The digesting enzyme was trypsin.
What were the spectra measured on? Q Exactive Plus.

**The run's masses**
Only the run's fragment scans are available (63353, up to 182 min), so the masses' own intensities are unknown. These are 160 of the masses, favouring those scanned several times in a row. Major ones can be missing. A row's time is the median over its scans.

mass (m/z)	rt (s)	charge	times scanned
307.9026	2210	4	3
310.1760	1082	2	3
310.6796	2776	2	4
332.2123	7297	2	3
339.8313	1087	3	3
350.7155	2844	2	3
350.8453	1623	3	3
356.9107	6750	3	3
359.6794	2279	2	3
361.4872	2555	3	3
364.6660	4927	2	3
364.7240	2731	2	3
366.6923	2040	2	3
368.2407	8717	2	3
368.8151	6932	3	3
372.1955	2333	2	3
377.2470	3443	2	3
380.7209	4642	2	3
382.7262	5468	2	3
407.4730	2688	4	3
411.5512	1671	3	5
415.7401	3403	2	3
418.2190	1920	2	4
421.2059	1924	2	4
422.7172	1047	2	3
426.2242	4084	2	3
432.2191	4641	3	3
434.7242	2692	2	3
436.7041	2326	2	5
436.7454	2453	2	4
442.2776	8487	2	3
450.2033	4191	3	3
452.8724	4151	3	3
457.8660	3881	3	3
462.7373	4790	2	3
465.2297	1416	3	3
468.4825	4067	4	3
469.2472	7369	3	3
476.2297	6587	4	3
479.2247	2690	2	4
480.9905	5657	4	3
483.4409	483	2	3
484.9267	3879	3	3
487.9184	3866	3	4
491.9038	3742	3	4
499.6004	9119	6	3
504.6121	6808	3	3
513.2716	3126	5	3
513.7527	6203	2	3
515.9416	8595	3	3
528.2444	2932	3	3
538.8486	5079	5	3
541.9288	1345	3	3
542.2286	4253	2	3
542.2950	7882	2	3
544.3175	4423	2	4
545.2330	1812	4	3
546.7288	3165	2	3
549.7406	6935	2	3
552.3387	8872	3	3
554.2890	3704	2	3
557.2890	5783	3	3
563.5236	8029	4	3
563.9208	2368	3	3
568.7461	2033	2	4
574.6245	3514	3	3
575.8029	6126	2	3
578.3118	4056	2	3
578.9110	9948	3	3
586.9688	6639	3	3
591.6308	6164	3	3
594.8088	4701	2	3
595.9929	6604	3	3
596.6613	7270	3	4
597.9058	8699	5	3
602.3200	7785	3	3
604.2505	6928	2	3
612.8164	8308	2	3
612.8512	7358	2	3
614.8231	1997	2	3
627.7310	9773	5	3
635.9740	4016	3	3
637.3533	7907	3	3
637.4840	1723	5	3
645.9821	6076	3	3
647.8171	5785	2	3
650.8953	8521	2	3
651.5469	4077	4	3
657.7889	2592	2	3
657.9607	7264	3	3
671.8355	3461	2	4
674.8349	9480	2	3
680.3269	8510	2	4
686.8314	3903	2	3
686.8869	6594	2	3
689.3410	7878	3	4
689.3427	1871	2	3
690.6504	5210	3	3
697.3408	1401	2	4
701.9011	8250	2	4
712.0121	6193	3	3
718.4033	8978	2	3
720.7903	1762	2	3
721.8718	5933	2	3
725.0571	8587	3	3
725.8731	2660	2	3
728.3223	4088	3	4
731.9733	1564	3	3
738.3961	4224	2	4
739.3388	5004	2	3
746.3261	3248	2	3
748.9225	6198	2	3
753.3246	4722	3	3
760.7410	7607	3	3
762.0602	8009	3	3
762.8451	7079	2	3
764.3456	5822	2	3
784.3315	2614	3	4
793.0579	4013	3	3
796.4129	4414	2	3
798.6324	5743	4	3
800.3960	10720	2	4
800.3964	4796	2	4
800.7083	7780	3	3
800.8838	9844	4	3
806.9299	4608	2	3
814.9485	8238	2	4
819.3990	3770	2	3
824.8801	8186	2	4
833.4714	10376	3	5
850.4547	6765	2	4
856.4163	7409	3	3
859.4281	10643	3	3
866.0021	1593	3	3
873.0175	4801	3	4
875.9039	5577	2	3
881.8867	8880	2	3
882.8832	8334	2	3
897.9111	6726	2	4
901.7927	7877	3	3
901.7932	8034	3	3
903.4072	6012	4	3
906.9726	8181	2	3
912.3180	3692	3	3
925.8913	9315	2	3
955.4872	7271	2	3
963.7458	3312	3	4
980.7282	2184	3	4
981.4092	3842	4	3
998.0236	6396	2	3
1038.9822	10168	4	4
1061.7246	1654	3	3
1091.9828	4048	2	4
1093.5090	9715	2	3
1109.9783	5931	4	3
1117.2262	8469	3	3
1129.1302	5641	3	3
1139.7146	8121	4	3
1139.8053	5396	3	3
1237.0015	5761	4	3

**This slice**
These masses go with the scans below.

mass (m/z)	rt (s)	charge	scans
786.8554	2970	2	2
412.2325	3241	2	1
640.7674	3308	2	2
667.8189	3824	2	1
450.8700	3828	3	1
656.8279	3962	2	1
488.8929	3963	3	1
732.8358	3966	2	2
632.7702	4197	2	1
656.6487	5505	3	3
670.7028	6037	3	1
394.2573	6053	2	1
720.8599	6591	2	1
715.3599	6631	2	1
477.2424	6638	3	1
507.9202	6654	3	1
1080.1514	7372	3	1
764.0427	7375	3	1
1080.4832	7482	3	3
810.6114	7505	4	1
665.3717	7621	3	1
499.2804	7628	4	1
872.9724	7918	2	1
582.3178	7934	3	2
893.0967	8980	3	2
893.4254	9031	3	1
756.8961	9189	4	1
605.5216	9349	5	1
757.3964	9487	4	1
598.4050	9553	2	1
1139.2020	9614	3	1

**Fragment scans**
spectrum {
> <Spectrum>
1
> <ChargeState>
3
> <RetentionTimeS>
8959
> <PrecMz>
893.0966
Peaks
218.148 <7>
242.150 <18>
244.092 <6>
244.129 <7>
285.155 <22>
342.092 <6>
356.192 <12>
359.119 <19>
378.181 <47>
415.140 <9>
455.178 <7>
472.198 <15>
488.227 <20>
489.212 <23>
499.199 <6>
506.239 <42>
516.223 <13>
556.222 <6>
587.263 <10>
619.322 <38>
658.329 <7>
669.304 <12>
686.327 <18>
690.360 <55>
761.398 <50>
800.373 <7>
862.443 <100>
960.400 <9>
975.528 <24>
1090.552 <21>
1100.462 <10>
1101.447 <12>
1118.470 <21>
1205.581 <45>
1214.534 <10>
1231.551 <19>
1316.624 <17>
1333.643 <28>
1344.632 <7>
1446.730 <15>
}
Proposed peptide: AVNAC(cam)GINC(cam)SALLQDDITAAIQC(cam)AK (99%)
Fragment assignments: 218.148 [y_2] | 242.150 [LQ internal] | 244.092 [QD internal] | 244.129 [TAA internal] | 285.155 [b_3] | 356.192 [b_4] | 359.119 [QDD internal] | 378.181 [y_3] | 488.227 [y_4-18] | 489.212 [y_4-17] | 499.199 [b_5-17] | 506.239 [y_4] | 516.223 [b_5] | 556.222 [b_6-17] | 619.322 [y_5] | 658.329 [a_7] | 669.304 [b_7-17] | 686.327 [b_7] | 690.360 [y_6] | 761.398 [y_7] | 800.373 [b_8] | 862.443 [y_8] | 960.400 [b_9] | 975.528 [y_9] | 1090.552 [y_10] | 1100.462 [b_11-18] | 1101.447 [b_11-17] | 1118.470 [b_11] | 1205.581 [y_11] | 1214.534 [b_12-17] | 1231.551 [b_12] | 1316.624 [y_12-17] | 1333.643 [y_12] | 1344.632 [b_13] | 1446.730 [y_13]

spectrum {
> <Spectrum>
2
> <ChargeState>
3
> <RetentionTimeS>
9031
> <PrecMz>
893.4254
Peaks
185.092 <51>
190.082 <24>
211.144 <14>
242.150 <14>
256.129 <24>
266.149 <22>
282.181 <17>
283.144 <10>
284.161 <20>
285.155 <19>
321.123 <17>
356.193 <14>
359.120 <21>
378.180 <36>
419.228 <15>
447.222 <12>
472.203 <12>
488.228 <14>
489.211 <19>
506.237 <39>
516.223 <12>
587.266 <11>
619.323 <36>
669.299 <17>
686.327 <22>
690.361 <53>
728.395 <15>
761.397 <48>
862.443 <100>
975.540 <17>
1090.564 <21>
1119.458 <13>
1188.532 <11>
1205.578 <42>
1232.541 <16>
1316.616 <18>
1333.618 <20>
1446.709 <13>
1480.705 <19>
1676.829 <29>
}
Relative to scan 1, the neutral mass is about 0.99 Da heavier. Recurring here: that scan's y_5, y_6, y_7, y_8, y_9, y_10, y_11 and y_13. Moved by the same mass: scan 1's b_11 to 1119.458, b_12 to 1232.541.
Proposed peptide: AVNAC(cam)GIN(deam)C(cam)SALLQDDITAAIQC(cam)AK (90%)
Fragment assignments: 242.150 [LQ internal] | 285.155 [b_3] | 356.193 [b_4] | 359.120 [QDD internal] | 378.180 [y_3] | 472.203 [LQDD internal] | 488.228 [y_4-18] | 489.211 [y_4-17] | 506.237 [y_4] | 516.223 [b_5] | 619.323 [y_5] | 669.299 [b_7-17] | 686.327 [b_7] | 690.361 [y_6] | 761.397 [y_7] | 862.443 [y_8] | 975.540 [y_9] | 1090.564 [y_10] | 1119.458 [b_11] | 1205.578 [y_11] | 1232.541 [b_12] | 1316.616 [y_12-17] | 1446.709 [y_13]

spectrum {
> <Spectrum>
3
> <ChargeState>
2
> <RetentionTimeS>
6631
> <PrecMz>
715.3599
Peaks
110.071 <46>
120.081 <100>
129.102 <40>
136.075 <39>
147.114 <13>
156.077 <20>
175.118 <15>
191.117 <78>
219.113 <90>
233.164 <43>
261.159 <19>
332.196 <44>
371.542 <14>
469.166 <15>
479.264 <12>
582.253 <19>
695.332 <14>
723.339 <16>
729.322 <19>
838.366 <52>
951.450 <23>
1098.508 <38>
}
Proposed peptide: AFIFIDESHITH (99%)
Fragment assignments: 110.071 [imm. H] | 120.081 [imm. F] | 156.077 [y_1] | 191.117 [a_2] | 219.113 [b_2] | 233.164 [FI-28 internal] | 261.159 [FI internal] | 332.196 [b_3] | 469.166 [DESH internal] | 479.264 [b_4] | 723.339 [y_6] | 838.366 [y_7] | 951.450 [y_8]

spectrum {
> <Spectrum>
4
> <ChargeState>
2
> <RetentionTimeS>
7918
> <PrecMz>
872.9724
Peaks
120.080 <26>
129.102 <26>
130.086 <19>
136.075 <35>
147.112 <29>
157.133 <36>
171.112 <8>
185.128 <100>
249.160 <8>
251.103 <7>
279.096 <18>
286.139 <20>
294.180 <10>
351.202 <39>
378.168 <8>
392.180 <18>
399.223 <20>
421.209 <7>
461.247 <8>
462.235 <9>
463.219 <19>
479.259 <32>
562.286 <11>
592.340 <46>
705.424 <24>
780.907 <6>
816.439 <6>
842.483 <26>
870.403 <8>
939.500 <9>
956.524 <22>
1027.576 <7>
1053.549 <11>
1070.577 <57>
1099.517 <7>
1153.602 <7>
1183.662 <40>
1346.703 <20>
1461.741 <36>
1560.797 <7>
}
Proposed peptide: LAVDYLNNHLLQGFK (99%)
Fragment assignments: 120.080 [imm. F] | 129.102 [y_1-18] | 130.086 [y_1-17] | 136.075 [imm. Y] | 147.112 [y_1] | 157.133 [a_2] | 171.112 [AV internal] | 185.128 [b_2] | 251.103 [DY-28 internal] | 279.096 [DY internal] | 286.139 [AVD internal] | 294.180 [y_2] | 351.202 [y_3] | 392.180 [DYL internal] | 399.223 [b_4] | 461.247 [y_4-18] | 462.235 [y_4-17] | 479.259 [y_4] | 562.286 [b_5] | 592.340 [y_5] | 705.424 [y_6] | 780.907 [y_13^2] | 816.439 [y_14^2] | 842.483 [y_7] | 939.500 [y_8-17] | 956.524 [y_8] | 1053.549 [y_9-17] | 1070.577 [y_9] | 1153.602 [b_10] | 1183.662 [y_10] | 1346.703 [y_11] | 1461.741 [y_12] | 1560.797 [y_13]

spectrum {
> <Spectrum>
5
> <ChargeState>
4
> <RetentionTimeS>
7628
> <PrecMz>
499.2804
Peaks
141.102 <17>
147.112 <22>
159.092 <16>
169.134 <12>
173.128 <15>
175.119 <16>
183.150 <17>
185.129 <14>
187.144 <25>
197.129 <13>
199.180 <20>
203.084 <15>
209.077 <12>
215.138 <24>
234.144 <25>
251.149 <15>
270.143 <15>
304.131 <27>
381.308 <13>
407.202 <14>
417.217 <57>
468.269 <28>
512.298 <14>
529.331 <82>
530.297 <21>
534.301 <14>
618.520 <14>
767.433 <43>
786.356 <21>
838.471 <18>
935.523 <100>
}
Proposed peptide: ITMALLESSLPATHPVVSK (99%)
Fragment assignments: 147.112 [y_1] | 185.129 [AL internal] | 187.144 [a_2] | 197.129 [b_2-18] | 203.084 [MA internal] | 215.138 [b_2] | 234.144 [y_2] | 270.143 [PAT internal] | 304.131 [TMA internal] | 407.202 [PATH internal] | 417.217 [b_4] | 468.269 [y_9^2] | 512.298 [y_5-17] | 529.331 [y_5] | 530.297 [b_5] | 767.433 [y_7] | 838.471 [y_8] | 935.523 [y_9]

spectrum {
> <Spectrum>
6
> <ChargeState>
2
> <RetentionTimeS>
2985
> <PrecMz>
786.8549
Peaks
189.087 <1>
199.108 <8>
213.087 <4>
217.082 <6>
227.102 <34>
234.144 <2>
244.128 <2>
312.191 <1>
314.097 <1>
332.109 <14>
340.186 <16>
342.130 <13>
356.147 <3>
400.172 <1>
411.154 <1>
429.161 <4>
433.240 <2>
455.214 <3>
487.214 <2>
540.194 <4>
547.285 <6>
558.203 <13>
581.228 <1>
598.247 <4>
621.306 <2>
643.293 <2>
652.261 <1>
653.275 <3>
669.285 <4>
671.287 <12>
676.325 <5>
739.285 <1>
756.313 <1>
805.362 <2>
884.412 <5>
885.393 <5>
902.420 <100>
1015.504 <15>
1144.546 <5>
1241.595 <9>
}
Proposed peptide: TDDPELPEENQASK (99%)
Fragment assignments: 189.087 [a_2] | 199.108 [PE-28 internal] | 213.087 [DP internal] | 217.082 [b_2] | 227.102 [PE internal] | 234.144 [y_2] | 314.097 [b_3-18] | 332.109 [b_3] | 340.186 [PEL internal] | 342.130 [DPE internal] | 356.147 [PEE internal] | 411.154 [b_4-18] | 429.161 [b_4] | 433.240 [y_4] | 455.214 [DPEL internal] | 540.194 [b_5-18] | 547.285 [y_5] | 558.203 [b_5] | 598.247 [PEENQ internal] | 621.306 [y_11^2] | 643.293 [a_6] | 653.275 [b_6-18] | 669.285 [PEENQA internal] | 671.287 [b_6] | 676.325 [y_6] | 805.362 [y_7] | 884.412 [y_8-18] | 885.393 [y_8-17] | 902.420 [y_8] | 1015.504 [y_9] | 1144.546 [y_10] | 1241.595 [y_11]

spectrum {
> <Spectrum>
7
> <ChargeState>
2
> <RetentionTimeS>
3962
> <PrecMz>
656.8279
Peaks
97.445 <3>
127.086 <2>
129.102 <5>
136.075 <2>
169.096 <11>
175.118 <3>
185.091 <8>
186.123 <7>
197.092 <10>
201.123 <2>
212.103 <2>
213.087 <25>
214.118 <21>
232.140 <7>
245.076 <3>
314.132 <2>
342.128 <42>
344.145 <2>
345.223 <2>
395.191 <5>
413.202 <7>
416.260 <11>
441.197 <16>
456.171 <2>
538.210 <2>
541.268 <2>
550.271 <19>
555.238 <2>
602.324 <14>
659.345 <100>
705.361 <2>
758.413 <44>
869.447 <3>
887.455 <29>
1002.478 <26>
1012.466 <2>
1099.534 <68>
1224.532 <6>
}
Proposed peptide: VNPDEVGGEALGR (99%)
Fragment assignments: 175.118 [y_1] | 185.091 [PD-28 internal] | 186.123 [a_2] | 197.092 [b_2-17] | 212.103 [NP internal] | 213.087 [PD internal] | 214.118 [b_2] | 232.140 [y_2] | 245.076 [DE internal] | 342.128 [PDE internal] | 344.145 [DEV internal] | 345.223 [y_3] | 416.260 [y_4] | 441.197 [PDEV internal] | 456.171 [NPDE internal] | 538.210 [b_5-17] | 541.268 [y_11-18^2] | 550.271 [y_11^2] | 555.238 [b_5] | 602.324 [y_6] | 659.345 [y_7] | 758.413 [y_8] | 869.447 [y_9-18] | 887.455 [y_9] | 1002.478 [y_10] | 1099.534 [y_11]

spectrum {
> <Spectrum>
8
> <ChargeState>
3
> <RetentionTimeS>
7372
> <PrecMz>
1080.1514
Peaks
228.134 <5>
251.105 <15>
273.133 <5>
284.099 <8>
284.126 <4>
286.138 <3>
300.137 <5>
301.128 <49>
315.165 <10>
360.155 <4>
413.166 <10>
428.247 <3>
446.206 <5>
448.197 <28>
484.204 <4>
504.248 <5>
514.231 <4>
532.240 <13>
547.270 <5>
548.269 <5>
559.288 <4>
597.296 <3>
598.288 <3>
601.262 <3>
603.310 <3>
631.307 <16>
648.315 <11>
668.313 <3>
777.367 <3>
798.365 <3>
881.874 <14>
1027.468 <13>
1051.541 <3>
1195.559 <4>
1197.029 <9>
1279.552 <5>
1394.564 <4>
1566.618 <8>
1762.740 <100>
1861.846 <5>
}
Proposed peptide: MSVQLEASPDFTAVPVGDDHDSYC(cam)LSANGR (90%)
Fragment assignments: 228.134 [VQ internal] | 300.137 [b_3-18] | 315.165 [SVQ internal] | 360.155 [PDF internal] | 428.247 [SVQL internal] | 446.206 [b_4] | 484.204 [PVGDD internal] | 504.248 [y_5] | 514.231 [y_9^2] | 532.240 [PDFTA internal] | 559.288 [b_5] | 631.307 [PDFTAV internal] | 777.367 [y_7] | 881.874 [y_16^2] | 1027.468 [y_9] | 1197.029 [y_22^2] | 1279.552 [y_11] | 1394.564 [y_12] | 1566.618 [y_14] | 1762.740 [y_16] | 1861.846 [y_17]

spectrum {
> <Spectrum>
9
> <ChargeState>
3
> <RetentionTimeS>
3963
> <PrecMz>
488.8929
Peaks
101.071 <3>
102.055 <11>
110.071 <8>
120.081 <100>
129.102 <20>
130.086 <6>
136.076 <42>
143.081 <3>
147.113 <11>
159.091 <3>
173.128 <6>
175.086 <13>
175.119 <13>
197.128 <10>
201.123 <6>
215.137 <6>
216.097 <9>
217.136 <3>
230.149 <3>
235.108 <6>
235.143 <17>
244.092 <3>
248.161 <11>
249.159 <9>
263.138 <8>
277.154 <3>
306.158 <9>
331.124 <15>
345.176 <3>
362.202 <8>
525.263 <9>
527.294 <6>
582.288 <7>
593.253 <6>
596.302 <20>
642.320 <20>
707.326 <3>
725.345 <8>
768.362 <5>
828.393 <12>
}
Proposed peptide: VYSQDFEAYNTK (99%)
Fragment assignments: 101.071 [imm. Q] | 102.055 [imm. E] | 120.081 [imm. F] | 129.102 [y_1-18] | 130.086 [y_1-17] | 136.076 [imm. Y] | 147.113 [y_1] | 216.097 [SQ internal] | 230.149 [y_2-18] | 235.108 [AY internal] | 235.143 [a_2] | 244.092 [QD internal] | 248.161 [y_2] | 263.138 [b_2] | 331.124 [SQD internal] | 345.176 [y_3-17] | 362.202 [y_3] | 525.263 [y_4] | 593.253 [b_5] | 596.302 [y_5] | 707.326 [y_6-18] | 725.345 [y_6]

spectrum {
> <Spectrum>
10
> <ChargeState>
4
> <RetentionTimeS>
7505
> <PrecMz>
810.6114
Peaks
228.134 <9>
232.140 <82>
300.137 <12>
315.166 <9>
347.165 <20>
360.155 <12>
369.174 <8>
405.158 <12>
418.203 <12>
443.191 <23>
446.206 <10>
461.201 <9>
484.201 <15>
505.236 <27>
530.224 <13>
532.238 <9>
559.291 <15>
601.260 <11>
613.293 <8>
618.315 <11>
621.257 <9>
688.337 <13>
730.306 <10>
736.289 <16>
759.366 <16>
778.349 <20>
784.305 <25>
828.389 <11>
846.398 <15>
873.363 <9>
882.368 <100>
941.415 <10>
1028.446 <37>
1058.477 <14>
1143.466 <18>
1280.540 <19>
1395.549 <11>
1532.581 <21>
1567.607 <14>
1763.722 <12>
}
Relative to scan 8, this peptide measures about 0.98 Da heavier. Recurring here: that scan's b_4 and b_5. Shifted by that mass: scan 8's y_5 to 505.236, y_7 to 778.349, y_9 to 1028.446, y_11 to 1280.540, y_12 to 1395.549.
Proposed peptide: MSVQLEASPDFTAVPVGDDHDSYC(cam)LSAN(deam)GR (99%)
Fragment assignments: 228.134 [VQ internal] | 232.140 [y_2] | 300.137 [b_3-18] | 315.166 [SVQ internal] | 347.165 [y_3] | 360.155 [PDF internal] | 369.174 [PVGD internal] | 418.203 [y_4] | 446.206 [b_4] | 461.201 [PDFT internal] | 484.201 [PVGDD internal] | 505.236 [y_5] | 532.238 [PDFTA internal] | 559.291 [b_5] | 618.315 [y_6] | 621.257 [PVGDDH internal] | 688.337 [b_6] | 759.366 [b_7] | 778.349 [y_7] | 784.305 [y_14^2] | 828.389 [b_8-18] | 846.398 [b_8] | 873.363 [y_16-18^2] | 882.368 [y_16^2] | 941.415 [y_8] | 1028.446 [y_9] | 1058.477 [b_10] | 1143.466 [y_10] | 1280.540 [y_11] | 1395.549 [y_12] | 1567.607 [y_14] | 1763.722 [y_16]

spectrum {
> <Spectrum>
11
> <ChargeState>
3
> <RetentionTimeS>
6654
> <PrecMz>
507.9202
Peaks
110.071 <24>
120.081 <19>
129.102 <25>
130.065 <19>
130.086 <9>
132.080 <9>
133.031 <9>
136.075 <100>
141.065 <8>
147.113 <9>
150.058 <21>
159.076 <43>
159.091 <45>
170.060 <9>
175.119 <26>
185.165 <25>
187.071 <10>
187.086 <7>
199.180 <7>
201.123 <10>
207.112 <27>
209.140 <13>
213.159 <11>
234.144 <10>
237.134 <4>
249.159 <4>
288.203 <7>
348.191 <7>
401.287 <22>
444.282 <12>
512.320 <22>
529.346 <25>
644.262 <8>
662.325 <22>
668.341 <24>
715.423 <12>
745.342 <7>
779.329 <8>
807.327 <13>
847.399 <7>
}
Proposed peptide: DAGDREYWQLLR (99%)
Fragment assignments: 136.075 [imm. Y] | 159.076 [a_2] | 159.091 [imm. W] | 175.119 [y_1] | 187.071 [b_2] | 288.203 [y_2] | 401.287 [y_3] | 512.320 [y_4-17] | 529.346 [y_4] | 644.262 [b_6] | 668.341 [y_10^2] | 715.423 [y_5] | 779.329 [a_7] | 807.327 [b_7]

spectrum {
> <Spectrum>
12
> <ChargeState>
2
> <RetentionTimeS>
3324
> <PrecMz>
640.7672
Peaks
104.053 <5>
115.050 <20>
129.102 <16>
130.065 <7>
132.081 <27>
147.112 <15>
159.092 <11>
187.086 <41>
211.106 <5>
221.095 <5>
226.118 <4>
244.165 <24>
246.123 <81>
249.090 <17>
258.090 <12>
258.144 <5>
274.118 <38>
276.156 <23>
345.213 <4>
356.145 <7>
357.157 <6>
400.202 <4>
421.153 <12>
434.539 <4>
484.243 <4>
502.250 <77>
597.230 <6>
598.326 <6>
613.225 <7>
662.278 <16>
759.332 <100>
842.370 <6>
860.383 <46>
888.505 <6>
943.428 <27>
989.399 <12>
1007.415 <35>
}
Proposed peptide: SWM(ox)TPC(cam)PEEK (99%)
Fragment assignments: 104.053 [imm. M] | 129.102 [y_1-18] | 147.112 [y_1] | 159.092 [imm. W] | 221.095 [M(ox)T-28 internal] | 246.123 [a_2] | 249.090 [M(ox)T internal] | 258.090 [PC(cam) internal] | 258.144 [y_2-18] | 274.118 [b_2] | 276.156 [y_2] | 356.145 [PEE internal] | 357.157 [b_3-64] | 421.153 [b_3] | 484.243 [y_4-18] | 502.250 [y_4] | 613.225 [PC(cam)PEE internal] | 662.278 [y_5] | 759.332 [y_6] | 842.370 [y_7-18] | 860.383 [y_7] | 989.399 [y_8-18] | 1007.415 [y_8]

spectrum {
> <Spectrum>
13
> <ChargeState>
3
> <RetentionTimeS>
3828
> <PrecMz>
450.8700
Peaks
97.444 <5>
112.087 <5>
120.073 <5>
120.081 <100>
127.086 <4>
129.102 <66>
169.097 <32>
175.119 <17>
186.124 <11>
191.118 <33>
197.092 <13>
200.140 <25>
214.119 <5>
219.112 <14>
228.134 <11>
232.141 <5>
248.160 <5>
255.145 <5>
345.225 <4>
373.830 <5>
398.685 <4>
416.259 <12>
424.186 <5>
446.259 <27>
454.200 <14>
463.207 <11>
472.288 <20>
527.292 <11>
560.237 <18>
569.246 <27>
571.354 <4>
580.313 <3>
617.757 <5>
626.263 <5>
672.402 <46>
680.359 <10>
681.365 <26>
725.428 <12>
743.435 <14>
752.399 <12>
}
Compared with scan 7, this peptide measures about 37.95 Da heavier. Shared peaks include scan 7's b_2, y_1, y_2, y_3 and y_4. Moved by the same mass, divided by the ion's charge: that scan's y_11^2 to 569.246.
Proposed peptide: VNPDEVGGEALGR with a calcium ion in place of two protons (+37.947 Da) (unlocalised) (90%)
Fragment assignments: 112.087 [imm. R-17] | 175.119 [y_1] | 186.124 [a_2] | 197.092 [b_2-17] | 214.119 [b_2] | 232.141 [y_2] | 345.225 [y_3] | 398.685 [y_8^2] | 416.259 [y_4] | 454.200 [y_9-18^2] | 463.207 [y_9^2] | 560.237 [y_11-18^2] | 569.246 [y_11^2] | 617.757 [y_12-17^2] | 626.263 [y_12^2]

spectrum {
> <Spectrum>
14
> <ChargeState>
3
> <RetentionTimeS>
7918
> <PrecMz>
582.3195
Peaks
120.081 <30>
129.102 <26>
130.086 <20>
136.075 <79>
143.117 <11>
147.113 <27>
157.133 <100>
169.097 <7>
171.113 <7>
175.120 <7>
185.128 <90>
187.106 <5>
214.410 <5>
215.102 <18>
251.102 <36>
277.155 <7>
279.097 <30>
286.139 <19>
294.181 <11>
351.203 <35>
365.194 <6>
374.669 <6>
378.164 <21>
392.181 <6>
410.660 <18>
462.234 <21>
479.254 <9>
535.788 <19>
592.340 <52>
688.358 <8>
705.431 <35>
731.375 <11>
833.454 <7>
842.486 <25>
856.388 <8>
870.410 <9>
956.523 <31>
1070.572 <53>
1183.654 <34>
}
The same neutral mass as scan 4, in a different charge state and at about the same time. Shared peaks include scan 4's y_3, y_4, y_5, y_6, y_7, y_8, y_9 and y_10.
Proposed peptide: LAVDYLNNHLLQGFK (99%)
Fragment assignments: 120.081 [imm. F] | 129.102 [y_1-18] | 130.086 [y_1-17] | 136.075 [imm. Y] | 143.117 [AV-28 internal] | 147.113 [y_1] | 157.133 [a_2] | 171.113 [AV internal] | 185.128 [b_2] | 187.106 [VD-28 internal] | 215.102 [VD internal] | 251.102 [DY-28 internal] | 277.155 [y_2-17] | 279.097 [DY internal] | 286.139 [AVD internal] | 294.181 [y_2] | 351.203 [y_3] | 365.194 [NHL internal] | 378.164 [VDY internal] | 392.181 [DYL internal] | 462.234 [y_4-17] | 479.254 [y_4] | 535.788 [y_9^2] | 592.340 [y_5] | 705.431 [y_6] | 731.375 [y_12^2] | 842.486 [y_7] | 956.523 [y_8] | 1070.572 [y_9] | 1183.654 [y_10]

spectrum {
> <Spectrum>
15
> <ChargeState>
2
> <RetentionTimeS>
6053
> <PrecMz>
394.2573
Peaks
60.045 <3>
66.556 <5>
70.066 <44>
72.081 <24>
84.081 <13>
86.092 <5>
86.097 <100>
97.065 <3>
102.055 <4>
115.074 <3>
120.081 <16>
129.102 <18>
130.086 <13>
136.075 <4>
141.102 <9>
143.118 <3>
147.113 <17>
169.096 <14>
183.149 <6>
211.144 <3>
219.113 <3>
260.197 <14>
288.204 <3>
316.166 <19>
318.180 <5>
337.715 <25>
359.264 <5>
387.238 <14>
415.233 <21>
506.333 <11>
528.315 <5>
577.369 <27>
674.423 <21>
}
Proposed peptide: LPAFVLK (99%)
Fragment assignments: 70.066 [imm. P] | 72.081 [imm. V] | 84.081 [imm. K-17] | 86.097 [imm. L/I] | 120.081 [imm. F] | 129.102 [y_1-18] | 130.086 [y_1-17] | 141.102 [PA-28 internal] | 147.113 [y_1] | 169.096 [PA internal] | 183.149 [a_2] | 211.144 [b_2] | 219.113 [AF internal] | 260.197 [y_2] | 316.166 [PAF internal] | 318.180 [AFV internal] | 337.715 [y_6^2] | 359.264 [y_3] | 415.233 [PAFV internal] | 506.333 [y_4] | 528.315 [b_5] | 577.369 [y_5] | 674.423 [y_6]

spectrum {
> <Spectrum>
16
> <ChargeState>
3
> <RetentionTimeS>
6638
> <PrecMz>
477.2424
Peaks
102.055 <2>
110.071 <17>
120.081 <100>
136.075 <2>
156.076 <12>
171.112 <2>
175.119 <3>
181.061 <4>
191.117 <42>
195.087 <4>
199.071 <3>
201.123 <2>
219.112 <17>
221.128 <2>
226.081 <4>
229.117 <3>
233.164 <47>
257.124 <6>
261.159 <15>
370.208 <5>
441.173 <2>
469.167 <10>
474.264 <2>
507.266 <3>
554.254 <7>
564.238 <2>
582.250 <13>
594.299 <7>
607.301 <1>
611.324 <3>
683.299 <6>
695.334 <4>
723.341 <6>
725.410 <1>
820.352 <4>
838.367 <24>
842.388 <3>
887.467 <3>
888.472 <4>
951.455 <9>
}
Same neutral mass as scan 3, in a different charge state and at about the same time. The peaks in common include that scan's b_2, y_1, y_6, y_7 and y_8.
Proposed peptide: AFIFIDESHITH (99%)
Fragment assignments: 102.055 [imm. E] | 110.071 [imm. H] | 120.081 [imm. F] | 156.076 [y_1] | 191.117 [a_2] | 201.123 [ID-28 internal] | 219.112 [b_2] | 229.117 [ID internal] | 233.164 [FI-28 internal] | 257.124 [y_2] | 261.159 [FI internal] | 370.208 [y_3] | 469.167 [DESH internal] | 507.266 [y_4] | 594.299 [y_5] | 723.341 [y_6] | 820.352 [y_7-18] | 838.367 [y_7] | 951.455 [y_8]

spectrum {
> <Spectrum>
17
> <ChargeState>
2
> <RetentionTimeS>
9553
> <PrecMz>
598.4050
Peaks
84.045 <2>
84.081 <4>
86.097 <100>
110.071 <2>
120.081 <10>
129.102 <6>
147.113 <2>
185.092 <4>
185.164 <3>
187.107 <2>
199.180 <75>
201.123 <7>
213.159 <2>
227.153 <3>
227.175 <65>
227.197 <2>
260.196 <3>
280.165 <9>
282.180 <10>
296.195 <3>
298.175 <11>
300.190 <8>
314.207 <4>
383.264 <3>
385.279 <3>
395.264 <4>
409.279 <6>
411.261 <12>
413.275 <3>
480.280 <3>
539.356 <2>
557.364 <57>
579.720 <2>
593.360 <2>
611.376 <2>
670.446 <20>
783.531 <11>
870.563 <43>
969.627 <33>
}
Proposed peptide: LLVSLLPSILK (99%)
Fragment assignments: 84.081 [imm. K-17] | 86.097 [imm. L/I] | 129.102 [y_1-18] | 147.113 [y_1] | 185.092 [PS internal] | 185.164 [LV-28 internal] | 187.107 [VS internal] | 199.180 [a_2] | 201.123 [SL internal] | 213.159 [LV internal] | 227.175 [b_2] | 260.196 [y_2] | 280.165 [LPS-18 internal] | 282.180 [LVS-18 internal] | 296.195 [SLL-18 internal] | 298.175 [LPS internal] | 300.190 [LVS internal] | 314.207 [SLL internal] | 383.264 [y_7-18^2] | 385.279 [a_4] | 395.264 [b_4-18] | 411.261 [SLLP internal] | 413.275 [b_4] | 539.356 [y_5-18] | 557.364 [y_5] | 670.446 [y_6] | 783.531 [y_7] | 870.563 [y_8] | 969.627 [y_9]

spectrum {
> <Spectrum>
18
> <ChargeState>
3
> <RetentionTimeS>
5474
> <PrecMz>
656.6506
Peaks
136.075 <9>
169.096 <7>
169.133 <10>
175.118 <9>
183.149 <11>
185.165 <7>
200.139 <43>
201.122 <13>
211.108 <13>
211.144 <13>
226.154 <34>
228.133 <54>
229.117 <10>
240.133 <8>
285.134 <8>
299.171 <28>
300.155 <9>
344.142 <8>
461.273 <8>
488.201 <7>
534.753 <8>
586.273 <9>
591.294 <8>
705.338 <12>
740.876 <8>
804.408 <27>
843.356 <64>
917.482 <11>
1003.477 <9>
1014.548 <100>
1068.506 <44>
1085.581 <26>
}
Proposed peptide: SGDDLVEALPKPC(cam)PGC(cam)PR (90%)
Fragment assignments: 175.118 [y_1] | 285.134 [y_5-17^2] | 300.155 [VEA internal] | 344.142 [DDL internal] | 488.201 [b_5] | 534.753 [y_9^2] | 586.273 [y_5] | 591.294 [y_10^2] | 740.876 [y_13^2] | 843.356 [y_7] | 1068.506 [y_9]

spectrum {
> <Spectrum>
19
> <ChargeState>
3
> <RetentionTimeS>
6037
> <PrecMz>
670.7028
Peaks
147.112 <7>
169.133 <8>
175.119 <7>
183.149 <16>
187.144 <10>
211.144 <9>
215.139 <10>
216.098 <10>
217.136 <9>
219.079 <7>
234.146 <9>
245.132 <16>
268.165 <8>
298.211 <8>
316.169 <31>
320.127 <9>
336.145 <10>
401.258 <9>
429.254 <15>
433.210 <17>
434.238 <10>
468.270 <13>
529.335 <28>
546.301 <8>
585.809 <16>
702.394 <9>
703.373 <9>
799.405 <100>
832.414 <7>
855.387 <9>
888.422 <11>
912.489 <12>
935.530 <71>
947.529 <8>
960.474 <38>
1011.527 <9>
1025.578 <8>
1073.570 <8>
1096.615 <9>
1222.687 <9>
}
Relative to scan 5, the neutral mass is about 15.99 Da heavier. Shared peaks include scan 5's b_2, y_1, y_2, y_5, y_9 and y_9^2. Moved by the same mass: scan 5's b_4 to 433.210, b_5 to 546.301.
Proposed peptide: ITM(ox)ALLESSLPATHPVVSK (90%)
Fragment assignments: 147.112 [y_1] | 187.144 [a_2] | 215.139 [b_2] | 234.146 [y_2] | 298.211 [ALL internal] | 320.127 [TM(ox)A internal] | 433.210 [b_4] | 468.270 [y_9^2] | 529.335 [y_5] | 546.301 [b_5] | 935.530 [y_9] | 1222.687 [y_12]

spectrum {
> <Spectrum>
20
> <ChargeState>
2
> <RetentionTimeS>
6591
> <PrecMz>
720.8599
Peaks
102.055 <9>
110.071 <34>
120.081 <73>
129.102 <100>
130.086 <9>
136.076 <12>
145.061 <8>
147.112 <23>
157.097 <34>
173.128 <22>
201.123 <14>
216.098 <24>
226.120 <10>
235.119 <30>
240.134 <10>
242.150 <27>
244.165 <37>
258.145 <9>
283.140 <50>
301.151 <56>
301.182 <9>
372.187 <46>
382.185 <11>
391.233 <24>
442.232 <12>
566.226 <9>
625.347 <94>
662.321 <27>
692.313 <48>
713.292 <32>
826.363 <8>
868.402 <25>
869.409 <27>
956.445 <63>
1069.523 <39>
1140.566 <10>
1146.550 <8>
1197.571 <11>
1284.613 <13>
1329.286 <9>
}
Proposed peptide: (carb)-LSGALSEDPHFPK (90%)
Fragment assignments: 102.055 [imm. E] | 110.071 [imm. H] | 120.081 [imm. F] | 129.102 [a_1] | 130.086 [y_1-17] | 145.061 [SG internal] | 147.112 [y_1] | 157.097 [b_1] | 173.128 [LS-28 internal] | 201.123 [LS internal] | 216.098 [SGA internal] | 226.120 [b_2-18] | 235.119 [PH internal] | 242.150 [GAL internal] | 244.165 [y_2] | 283.140 [b_3-18] | 301.151 [b_3] | 372.187 [b_4] | 382.185 [PHF internal] | 391.233 [y_3] | 625.347 [y_5] | 869.409 [y_7] | 956.445 [y_8] | 1069.523 [y_9] | 1140.566 [y_10] | 1284.613 [y_12]

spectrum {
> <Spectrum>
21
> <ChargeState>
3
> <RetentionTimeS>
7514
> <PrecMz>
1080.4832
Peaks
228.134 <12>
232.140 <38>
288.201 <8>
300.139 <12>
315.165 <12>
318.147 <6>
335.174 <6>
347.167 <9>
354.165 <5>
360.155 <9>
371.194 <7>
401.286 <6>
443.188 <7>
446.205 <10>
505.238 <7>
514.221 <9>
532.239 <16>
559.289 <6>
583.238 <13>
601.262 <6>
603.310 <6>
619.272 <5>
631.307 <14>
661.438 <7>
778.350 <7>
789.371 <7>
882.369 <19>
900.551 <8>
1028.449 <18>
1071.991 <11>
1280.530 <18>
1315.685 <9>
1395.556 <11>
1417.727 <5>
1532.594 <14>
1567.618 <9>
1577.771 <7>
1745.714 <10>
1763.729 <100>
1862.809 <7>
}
Same neutral mass as scan 10, in a different charge state and at about the same time. Recurring here: scan 10's y_5, y_7, y_9, y_11, y_12, y_14, y_16 and y_16^2.
Proposed peptide: MSVQLEASPDFTAVPVGDDHDSYC(cam)LSAN(deam)GR (90%)
Fragment assignments: 228.134 [VQ internal] | 232.140 [y_2] | 300.139 [b_3-18] | 315.165 [SVQ internal] | 318.147 [b_3] | 347.167 [y_3] | 360.155 [PDF internal] | 371.194 [QLE internal] | 446.205 [b_4] | 505.238 [y_5] | 532.239 [PDFTA internal] | 559.289 [b_5] | 631.307 [PDFTAV internal] | 778.350 [y_7] | 882.369 [y_16^2] | 1028.449 [y_9] | 1280.530 [y_11] | 1395.556 [y_12] | 1567.618 [y_14] | 1745.714 [y_16-18] | 1763.729 [y_16] | 1862.809 [y_17]

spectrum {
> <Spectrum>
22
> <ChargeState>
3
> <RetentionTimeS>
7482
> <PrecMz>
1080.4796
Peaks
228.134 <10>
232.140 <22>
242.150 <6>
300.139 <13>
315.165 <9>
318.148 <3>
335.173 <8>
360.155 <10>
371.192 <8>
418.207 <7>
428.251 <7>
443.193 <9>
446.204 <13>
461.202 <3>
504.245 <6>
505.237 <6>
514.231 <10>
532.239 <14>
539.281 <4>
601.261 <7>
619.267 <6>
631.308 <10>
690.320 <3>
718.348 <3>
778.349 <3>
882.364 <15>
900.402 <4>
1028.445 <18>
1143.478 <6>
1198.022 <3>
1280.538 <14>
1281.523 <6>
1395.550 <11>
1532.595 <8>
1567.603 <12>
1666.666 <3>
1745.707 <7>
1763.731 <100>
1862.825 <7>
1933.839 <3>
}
Same neutral mass as scan 10, in a different charge state and at about the same time. Shared peaks include scan 10's y_7, y_9, y_10, y_11, y_12, y_14, y_16 and y_16^2.
Proposed peptide: MSVQLEASPDFTAVPVGDDHDSYC(cam)LSAN(deam)GR (98%)
Fragment assignments: 228.134 [VQ internal] | 232.140 [y_2] | 242.150 [QL internal] | 300.139 [b_3-18] | 315.165 [SVQ internal] | 318.148 [b_3] | 360.155 [PDF internal] | 371.192 [QLE internal] | 418.207 [y_4] | 428.251 [SVQL internal] | 446.204 [b_4] | 461.202 [PDFT internal] | 505.237 [y_5] | 532.239 [PDFTA internal] | 631.308 [PDFTAV internal] | 778.349 [y_7] | 882.364 [y_16^2] | 1028.445 [y_9] | 1143.478 [y_10] | 1280.538 [y_11] | 1395.550 [y_12] | 1567.603 [y_14] | 1666.666 [y_15] | 1745.707 [y_16-18] | 1763.731 [y_16] | 1862.825 [y_17] | 1933.839 [y_18]

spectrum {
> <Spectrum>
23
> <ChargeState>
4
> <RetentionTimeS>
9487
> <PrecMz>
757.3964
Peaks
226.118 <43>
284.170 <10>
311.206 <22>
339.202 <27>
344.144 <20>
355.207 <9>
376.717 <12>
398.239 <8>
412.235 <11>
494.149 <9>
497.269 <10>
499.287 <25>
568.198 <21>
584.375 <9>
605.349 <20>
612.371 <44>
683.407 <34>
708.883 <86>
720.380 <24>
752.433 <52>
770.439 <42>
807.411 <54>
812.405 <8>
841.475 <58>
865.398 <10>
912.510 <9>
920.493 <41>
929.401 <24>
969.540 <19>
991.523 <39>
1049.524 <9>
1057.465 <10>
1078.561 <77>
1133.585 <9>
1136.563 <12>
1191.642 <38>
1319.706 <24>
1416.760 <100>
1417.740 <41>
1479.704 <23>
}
Proposed peptide: VADALTLATQ(deam)HLDDLPASLSALSDLHAHK via the M+2 peak (75%); else VADALTLATQHLDDLPASLSALSDLHAHK via the M+3 peak (15%)
Deamidation and a 13C precursor both add about 1 Da.
Fragment assignments under the best match: 284.170 [y_2] | 344.144 [LDD internal] | 355.207 [y_3] | 605.349 [y_5] | 720.380 [y_6] | 807.411 [y_7] | 920.493 [y_8] | 991.523 [y_9] | 1078.561 [y_10] | 1191.642 [y_11]

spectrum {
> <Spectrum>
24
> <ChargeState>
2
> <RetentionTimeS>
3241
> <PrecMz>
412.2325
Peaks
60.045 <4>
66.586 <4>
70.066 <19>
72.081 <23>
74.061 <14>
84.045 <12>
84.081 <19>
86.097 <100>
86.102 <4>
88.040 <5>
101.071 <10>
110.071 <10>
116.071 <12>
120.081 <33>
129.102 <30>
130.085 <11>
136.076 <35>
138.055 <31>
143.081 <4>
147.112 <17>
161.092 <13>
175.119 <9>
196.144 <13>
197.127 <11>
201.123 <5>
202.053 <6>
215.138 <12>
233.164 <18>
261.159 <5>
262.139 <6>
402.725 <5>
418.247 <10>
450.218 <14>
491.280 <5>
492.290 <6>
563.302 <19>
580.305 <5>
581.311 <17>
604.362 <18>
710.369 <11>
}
Proposed peptide: IFISTDK (90%)
Fragment assignments: 60.045 [imm. S] | 74.061 [imm. T] | 84.081 [imm. K-17] | 86.097 [imm. L/I] | 88.040 [imm. D] | 120.081 [imm. F] | 129.102 [y_1-18] | 130.085 [y_1-17] | 147.112 [y_1] | 233.164 [a_2] | 261.159 [b_2] | 262.139 [y_2] | 450.218 [y_4] | 563.302 [y_5] | 710.369 [y_6]

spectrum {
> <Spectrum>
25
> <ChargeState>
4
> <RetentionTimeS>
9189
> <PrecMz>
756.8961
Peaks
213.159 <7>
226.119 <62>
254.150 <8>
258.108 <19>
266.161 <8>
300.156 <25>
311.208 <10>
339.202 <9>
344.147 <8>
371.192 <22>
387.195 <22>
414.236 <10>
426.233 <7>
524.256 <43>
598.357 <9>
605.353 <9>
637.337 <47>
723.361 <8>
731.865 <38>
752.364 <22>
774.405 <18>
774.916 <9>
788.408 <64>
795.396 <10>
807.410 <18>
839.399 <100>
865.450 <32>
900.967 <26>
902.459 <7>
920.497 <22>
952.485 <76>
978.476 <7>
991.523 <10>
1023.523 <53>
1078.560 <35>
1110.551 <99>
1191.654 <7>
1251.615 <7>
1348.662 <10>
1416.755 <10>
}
Proposed peptide: VADALTLATQ(deam)HLDDLPASLSALSDLHAHK (50%); else VADALTLATQHLDDLPASLSALSDLHAHK via the M+1 peak (10%)
Deamidation and a 13C precursor both add about 1 Da.
Fragment assignments under the best match: 266.161 [y_2-18] | 605.353 [y_5] | 807.410 [y_7] | 865.450 [b_17-17^2] | 920.497 [y_8] | 991.523 [y_9] | 1078.560 [y_10] | 1191.654 [y_11]

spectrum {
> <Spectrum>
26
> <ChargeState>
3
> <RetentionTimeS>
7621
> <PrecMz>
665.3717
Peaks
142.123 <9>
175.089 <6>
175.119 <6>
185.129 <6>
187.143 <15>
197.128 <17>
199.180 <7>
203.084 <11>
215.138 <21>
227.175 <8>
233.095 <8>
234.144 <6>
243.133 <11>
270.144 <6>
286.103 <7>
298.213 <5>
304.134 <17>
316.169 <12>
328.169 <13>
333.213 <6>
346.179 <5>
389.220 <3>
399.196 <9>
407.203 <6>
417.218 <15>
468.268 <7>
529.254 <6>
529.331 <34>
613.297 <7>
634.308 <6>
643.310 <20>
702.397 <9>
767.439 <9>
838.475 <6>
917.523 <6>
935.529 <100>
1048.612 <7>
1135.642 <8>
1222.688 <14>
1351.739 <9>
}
Same neutral mass as scan 5, at another charge and at about the same time. Recurring here: that scan's b_2, b_4, y_2, y_5, y_7, y_8, y_9 and y_9^2.
Proposed peptide: ITMALLESSLPATHPVVSK (99%)
Fragment assignments: 175.089 [MA-28 internal] | 185.129 [AL internal] | 187.143 [a_2] | 197.128 [b_2-18] | 199.180 [LL-28 internal] | 203.084 [MA internal] | 215.138 [b_2] | 227.175 [LL internal] | 233.095 [TM internal] | 234.144 [y_2] | 243.133 [LE internal] | 270.144 [PAT internal] | 298.213 [ALL internal] | 304.134 [TMA internal] | 316.169 [MAL internal] | 328.169 [b_3-18] | 333.213 [y_3] | 346.179 [b_3] | 389.220 [a_4] | 407.203 [PATH internal] | 417.218 [b_4] | 468.268 [y_9^2] | 529.331 [y_5] | 767.439 [y_7] | 838.475 [y_8] | 917.523 [y_9-18] | 935.529 [y_9] | 1048.612 [y_10] | 1135.642 [y_11]

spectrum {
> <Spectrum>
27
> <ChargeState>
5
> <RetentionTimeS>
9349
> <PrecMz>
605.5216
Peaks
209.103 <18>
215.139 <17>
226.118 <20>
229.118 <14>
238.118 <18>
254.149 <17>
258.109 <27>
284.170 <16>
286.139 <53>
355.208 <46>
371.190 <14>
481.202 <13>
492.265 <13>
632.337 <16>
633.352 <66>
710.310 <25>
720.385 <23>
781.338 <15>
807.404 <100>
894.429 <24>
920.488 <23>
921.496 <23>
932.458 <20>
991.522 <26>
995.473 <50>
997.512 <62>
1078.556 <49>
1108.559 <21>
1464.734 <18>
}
Proposed peptide: VADALTLATQHLDDLPASLSALSDLHAHK (90%)
Fragment assignments: 209.103 [HA internal] | 215.139 [LT internal] | 229.118 [LD internal] | 258.109 [ADA internal] | 284.170 [y_2] | 286.139 [b_3] | 355.208 [y_3] | 371.190 [ADAL internal] | 481.202 [HLDD internal] | 492.265 [y_4] | 720.385 [y_6] | 807.404 [y_7] | 920.488 [y_8] | 921.496 [y_8 isotope] | 991.522 [y_9] | 1078.556 [y_10] | 1464.734 [b_14]

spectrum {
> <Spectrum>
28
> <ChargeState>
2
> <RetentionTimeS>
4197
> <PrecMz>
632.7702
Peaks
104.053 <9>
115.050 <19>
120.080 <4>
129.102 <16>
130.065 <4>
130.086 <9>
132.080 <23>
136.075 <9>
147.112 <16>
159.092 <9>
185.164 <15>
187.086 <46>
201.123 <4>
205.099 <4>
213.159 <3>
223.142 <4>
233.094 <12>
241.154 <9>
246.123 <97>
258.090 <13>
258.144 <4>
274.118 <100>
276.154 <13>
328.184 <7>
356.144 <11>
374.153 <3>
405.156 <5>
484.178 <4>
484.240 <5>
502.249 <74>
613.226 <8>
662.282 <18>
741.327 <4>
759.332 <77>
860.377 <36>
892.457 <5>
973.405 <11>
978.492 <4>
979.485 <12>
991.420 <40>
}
Compared with scan 12, the neutral mass is about 15.99 Da lighter. The peaks in common include that scan's b_2, y_1, y_2, y_4, y_5, y_6 and y_7. Moved by the same mass: scan 12's b_3 to 405.156, y_8 to 991.420.
Proposed peptide: SWMTPC(cam)PEEK (99%)
Fragment assignments: 104.053 [imm. M] | 129.102 [y_1-18] | 130.086 [y_1-17] | 147.112 [y_1] | 159.092 [imm. W] | 205.099 [MT-28 internal] | 233.094 [MT internal] | 246.123 [a_2] | 258.090 [PC(cam) internal] | 258.144 [y_2-18] | 274.118 [b_2] | 276.154 [y_2] | 356.144 [PEE internal] | 405.156 [b_3] | 484.240 [y_4-18] | 502.249 [y_4] | 613.226 [PC(cam)PEE internal] | 662.282 [y_5] | 741.327 [y_6-18] | 759.332 [y_6] | 860.377 [y_7] | 973.405 [y_8-18] | 991.420 [y_8]

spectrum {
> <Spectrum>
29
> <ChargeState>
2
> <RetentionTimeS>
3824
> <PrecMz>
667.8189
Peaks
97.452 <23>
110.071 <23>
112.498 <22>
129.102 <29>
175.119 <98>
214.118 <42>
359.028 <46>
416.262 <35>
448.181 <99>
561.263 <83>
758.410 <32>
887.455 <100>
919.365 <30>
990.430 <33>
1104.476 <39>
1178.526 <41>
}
Against scan 7, the neutral mass is about 21.98 Da heavier. Recurring here: that scan's b_2, y_1, y_4, y_8 and y_9. Shifted by that mass, divided by the ion's charge: that scan's y_11^2 to 561.263.
Proposed peptide: VNPDEVGGEALGR with a sodium ion in place of a proton (+21.982 Da) (unlocalised) (90%)
Fragment assignments: 175.119 [y_1] | 214.118 [b_2] | 416.262 [y_4] | 448.181 [b_4] | 561.263 [y_11^2] | 758.410 [y_8] | 887.455 [y_9] | 919.365 [b_9]

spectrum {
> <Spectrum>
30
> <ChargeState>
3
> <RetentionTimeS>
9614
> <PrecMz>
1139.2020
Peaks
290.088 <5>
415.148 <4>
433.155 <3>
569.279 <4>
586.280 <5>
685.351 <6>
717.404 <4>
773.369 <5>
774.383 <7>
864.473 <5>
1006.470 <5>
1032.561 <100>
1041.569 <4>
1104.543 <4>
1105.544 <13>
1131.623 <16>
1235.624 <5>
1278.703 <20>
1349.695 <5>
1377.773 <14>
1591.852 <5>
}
Proposed peptide: DTSEVNDIMENC(cam)KDTEGVVFVPAFGGLFAPR via the M+1 peak (30%); else DTSEVN(deam)DIMENC(cam)KDTEGVVFVPAFGGLFAPR (15%); else DTSEVNDIMEN(deam)C(cam)KDTEGVVFVPAFGGLFAPR (15%)
Deamidation and a 13C precursor both add about 1 Da.
Fragment assignments under the best match: 415.148 [b_4-18] | 433.155 [b_4] | 717.404 [y_7] | 864.473 [y_8] | 1032.561 [y_10] | 1131.623 [y_11] | 1278.703 [y_12] | 1377.773 [y_13]

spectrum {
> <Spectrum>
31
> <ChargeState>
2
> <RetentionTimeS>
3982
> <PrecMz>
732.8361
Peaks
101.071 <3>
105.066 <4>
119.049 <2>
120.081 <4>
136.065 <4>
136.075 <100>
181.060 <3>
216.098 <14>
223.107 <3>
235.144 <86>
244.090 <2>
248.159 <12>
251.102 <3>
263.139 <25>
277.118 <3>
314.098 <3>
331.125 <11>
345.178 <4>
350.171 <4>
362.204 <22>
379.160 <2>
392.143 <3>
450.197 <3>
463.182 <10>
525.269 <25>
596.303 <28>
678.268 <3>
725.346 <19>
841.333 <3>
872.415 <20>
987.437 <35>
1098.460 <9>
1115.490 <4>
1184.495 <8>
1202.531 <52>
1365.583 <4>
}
Same neutral mass as scan 9, in a different charge state and at about the same time. Recurring here: that scan's b_2, y_2, y_3, y_4, y_5 and y_6.
Proposed peptide: VYSQDFEAYNTK (99%)
Fragment assignments: 101.071 [imm. Q] | 120.081 [imm. F] | 136.075 [imm. Y] | 216.098 [SQ internal] | 223.107 [YS-28 internal] | 235.144 [a_2] | 244.090 [QD internal] | 248.159 [y_2] | 251.102 [YS internal] | 263.139 [b_2] | 277.118 [FE internal] | 331.125 [SQD internal] | 345.178 [y_3-17] | 350.171 [b_3] | 362.204 [y_3] | 379.160 [YSQ internal] | 392.143 [DFE internal] | 450.197 [AYNT internal] | 463.182 [DFEA internal] | 525.269 [y_4] | 596.303 [y_5] | 725.346 [y_6] | 872.415 [y_7] | 987.437 [y_8] | 1098.460 [y_9-17] | 1115.490 [y_9] | 1202.531 [y_10] | 1365.583 [y_11]

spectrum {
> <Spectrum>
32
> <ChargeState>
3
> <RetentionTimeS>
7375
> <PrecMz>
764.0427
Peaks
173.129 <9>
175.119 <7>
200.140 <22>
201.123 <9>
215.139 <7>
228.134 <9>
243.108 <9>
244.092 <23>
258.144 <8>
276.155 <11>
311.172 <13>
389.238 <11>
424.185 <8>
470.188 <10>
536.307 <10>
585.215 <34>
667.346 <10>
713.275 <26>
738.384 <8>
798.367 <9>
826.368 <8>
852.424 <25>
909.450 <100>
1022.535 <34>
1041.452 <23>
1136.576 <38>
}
Proposed peptide: LSQPEDQDQINIGNAMFIEK (90%)
Fragment assignments: 173.129 [a_2] | 200.140 [IN-28 internal] | 201.123 [b_2] | 228.134 [IN internal] | 243.108 [GNA internal] | 244.092 [DQ internal] | 258.144 [y_2-18] | 276.155 [y_2] | 311.172 [b_3-18] | 389.238 [y_3] | 470.188 [QPED internal] | 536.307 [y_4] | 585.215 [PEDQD internal] | 667.346 [y_5] | 713.275 [PEDQDQ internal] | 738.384 [y_6] | 798.367 [b_7] | 852.424 [y_7] | 909.450 [y_8] | 1022.535 [y_9] | 1041.452 [b_9] | 1136.576 [y_10]

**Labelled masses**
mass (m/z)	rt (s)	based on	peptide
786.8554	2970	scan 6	TDDPELPEENQASK
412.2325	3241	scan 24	IFISTDK
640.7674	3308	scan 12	SWM(ox)TPC(cam)PEEK
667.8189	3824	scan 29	VNPDEVGGEALGR with a sodium ion in place of a proton (+21.982 Da); the site is not settled
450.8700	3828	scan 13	VNPDEVGGEALGR with a calcium ion in place of two protons (+37.947 Da); the site is not settled
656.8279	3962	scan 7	VNPDEVGGEALGR
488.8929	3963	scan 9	VYSQDFEAYNTK
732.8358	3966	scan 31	VYSQDFEAYNTK
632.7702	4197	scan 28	SWMTPC(cam)PEEK
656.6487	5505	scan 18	SGDDLVEALPKPC(cam)PGC(cam)PR
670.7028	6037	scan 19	ITM(ox)ALLESSLPATHPVVSK
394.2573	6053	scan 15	LPAFVLK
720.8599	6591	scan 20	(carb)-LSGALSEDPHFPK
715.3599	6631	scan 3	AFIFIDESHITH
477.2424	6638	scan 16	AFIFIDESHITH
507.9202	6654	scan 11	DAGDREYWQLLR
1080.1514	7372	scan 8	MSVQLEASPDFTAVPVGDDHDSYC(cam)LSANGR
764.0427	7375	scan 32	LSQPEDQDQINIGNAMFIEK
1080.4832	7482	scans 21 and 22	MSVQLEASPDFTAVPVGDDHDSYC(cam)LSAN(deam)GR
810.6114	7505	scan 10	MSVQLEASPDFTAVPVGDDHDSYC(cam)LSAN(deam)GR
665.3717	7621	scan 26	ITMALLESSLPATHPVVSK
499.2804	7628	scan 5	ITMALLESSLPATHPVVSK
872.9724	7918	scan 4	LAVDYLNNHLLQGFK
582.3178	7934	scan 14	LAVDYLNNHLLQGFK
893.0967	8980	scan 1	AVNAC(cam)GINC(cam)SALLQDDITAAIQC(cam)AK
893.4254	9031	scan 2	AVNAC(cam)GIN(deam)C(cam)SALLQDDITAAIQC(cam)AK
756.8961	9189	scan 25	VADALTLATQ(deam)HLDDLPASLSALSDLHAHK (uncertain)
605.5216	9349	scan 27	VADALTLATQHLDDLPASLSALSDLHAHK
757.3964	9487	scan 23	VADALTLATQ(deam)HLDDLPASLSALSDLHAHK via the M+2 peak (uncertain)
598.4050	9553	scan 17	LLVSLLPSILK
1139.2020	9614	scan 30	DTSEVNDIMENC(cam)KDTEGVVFVPAFGGLFAPR via the M+1 peak (only a guess)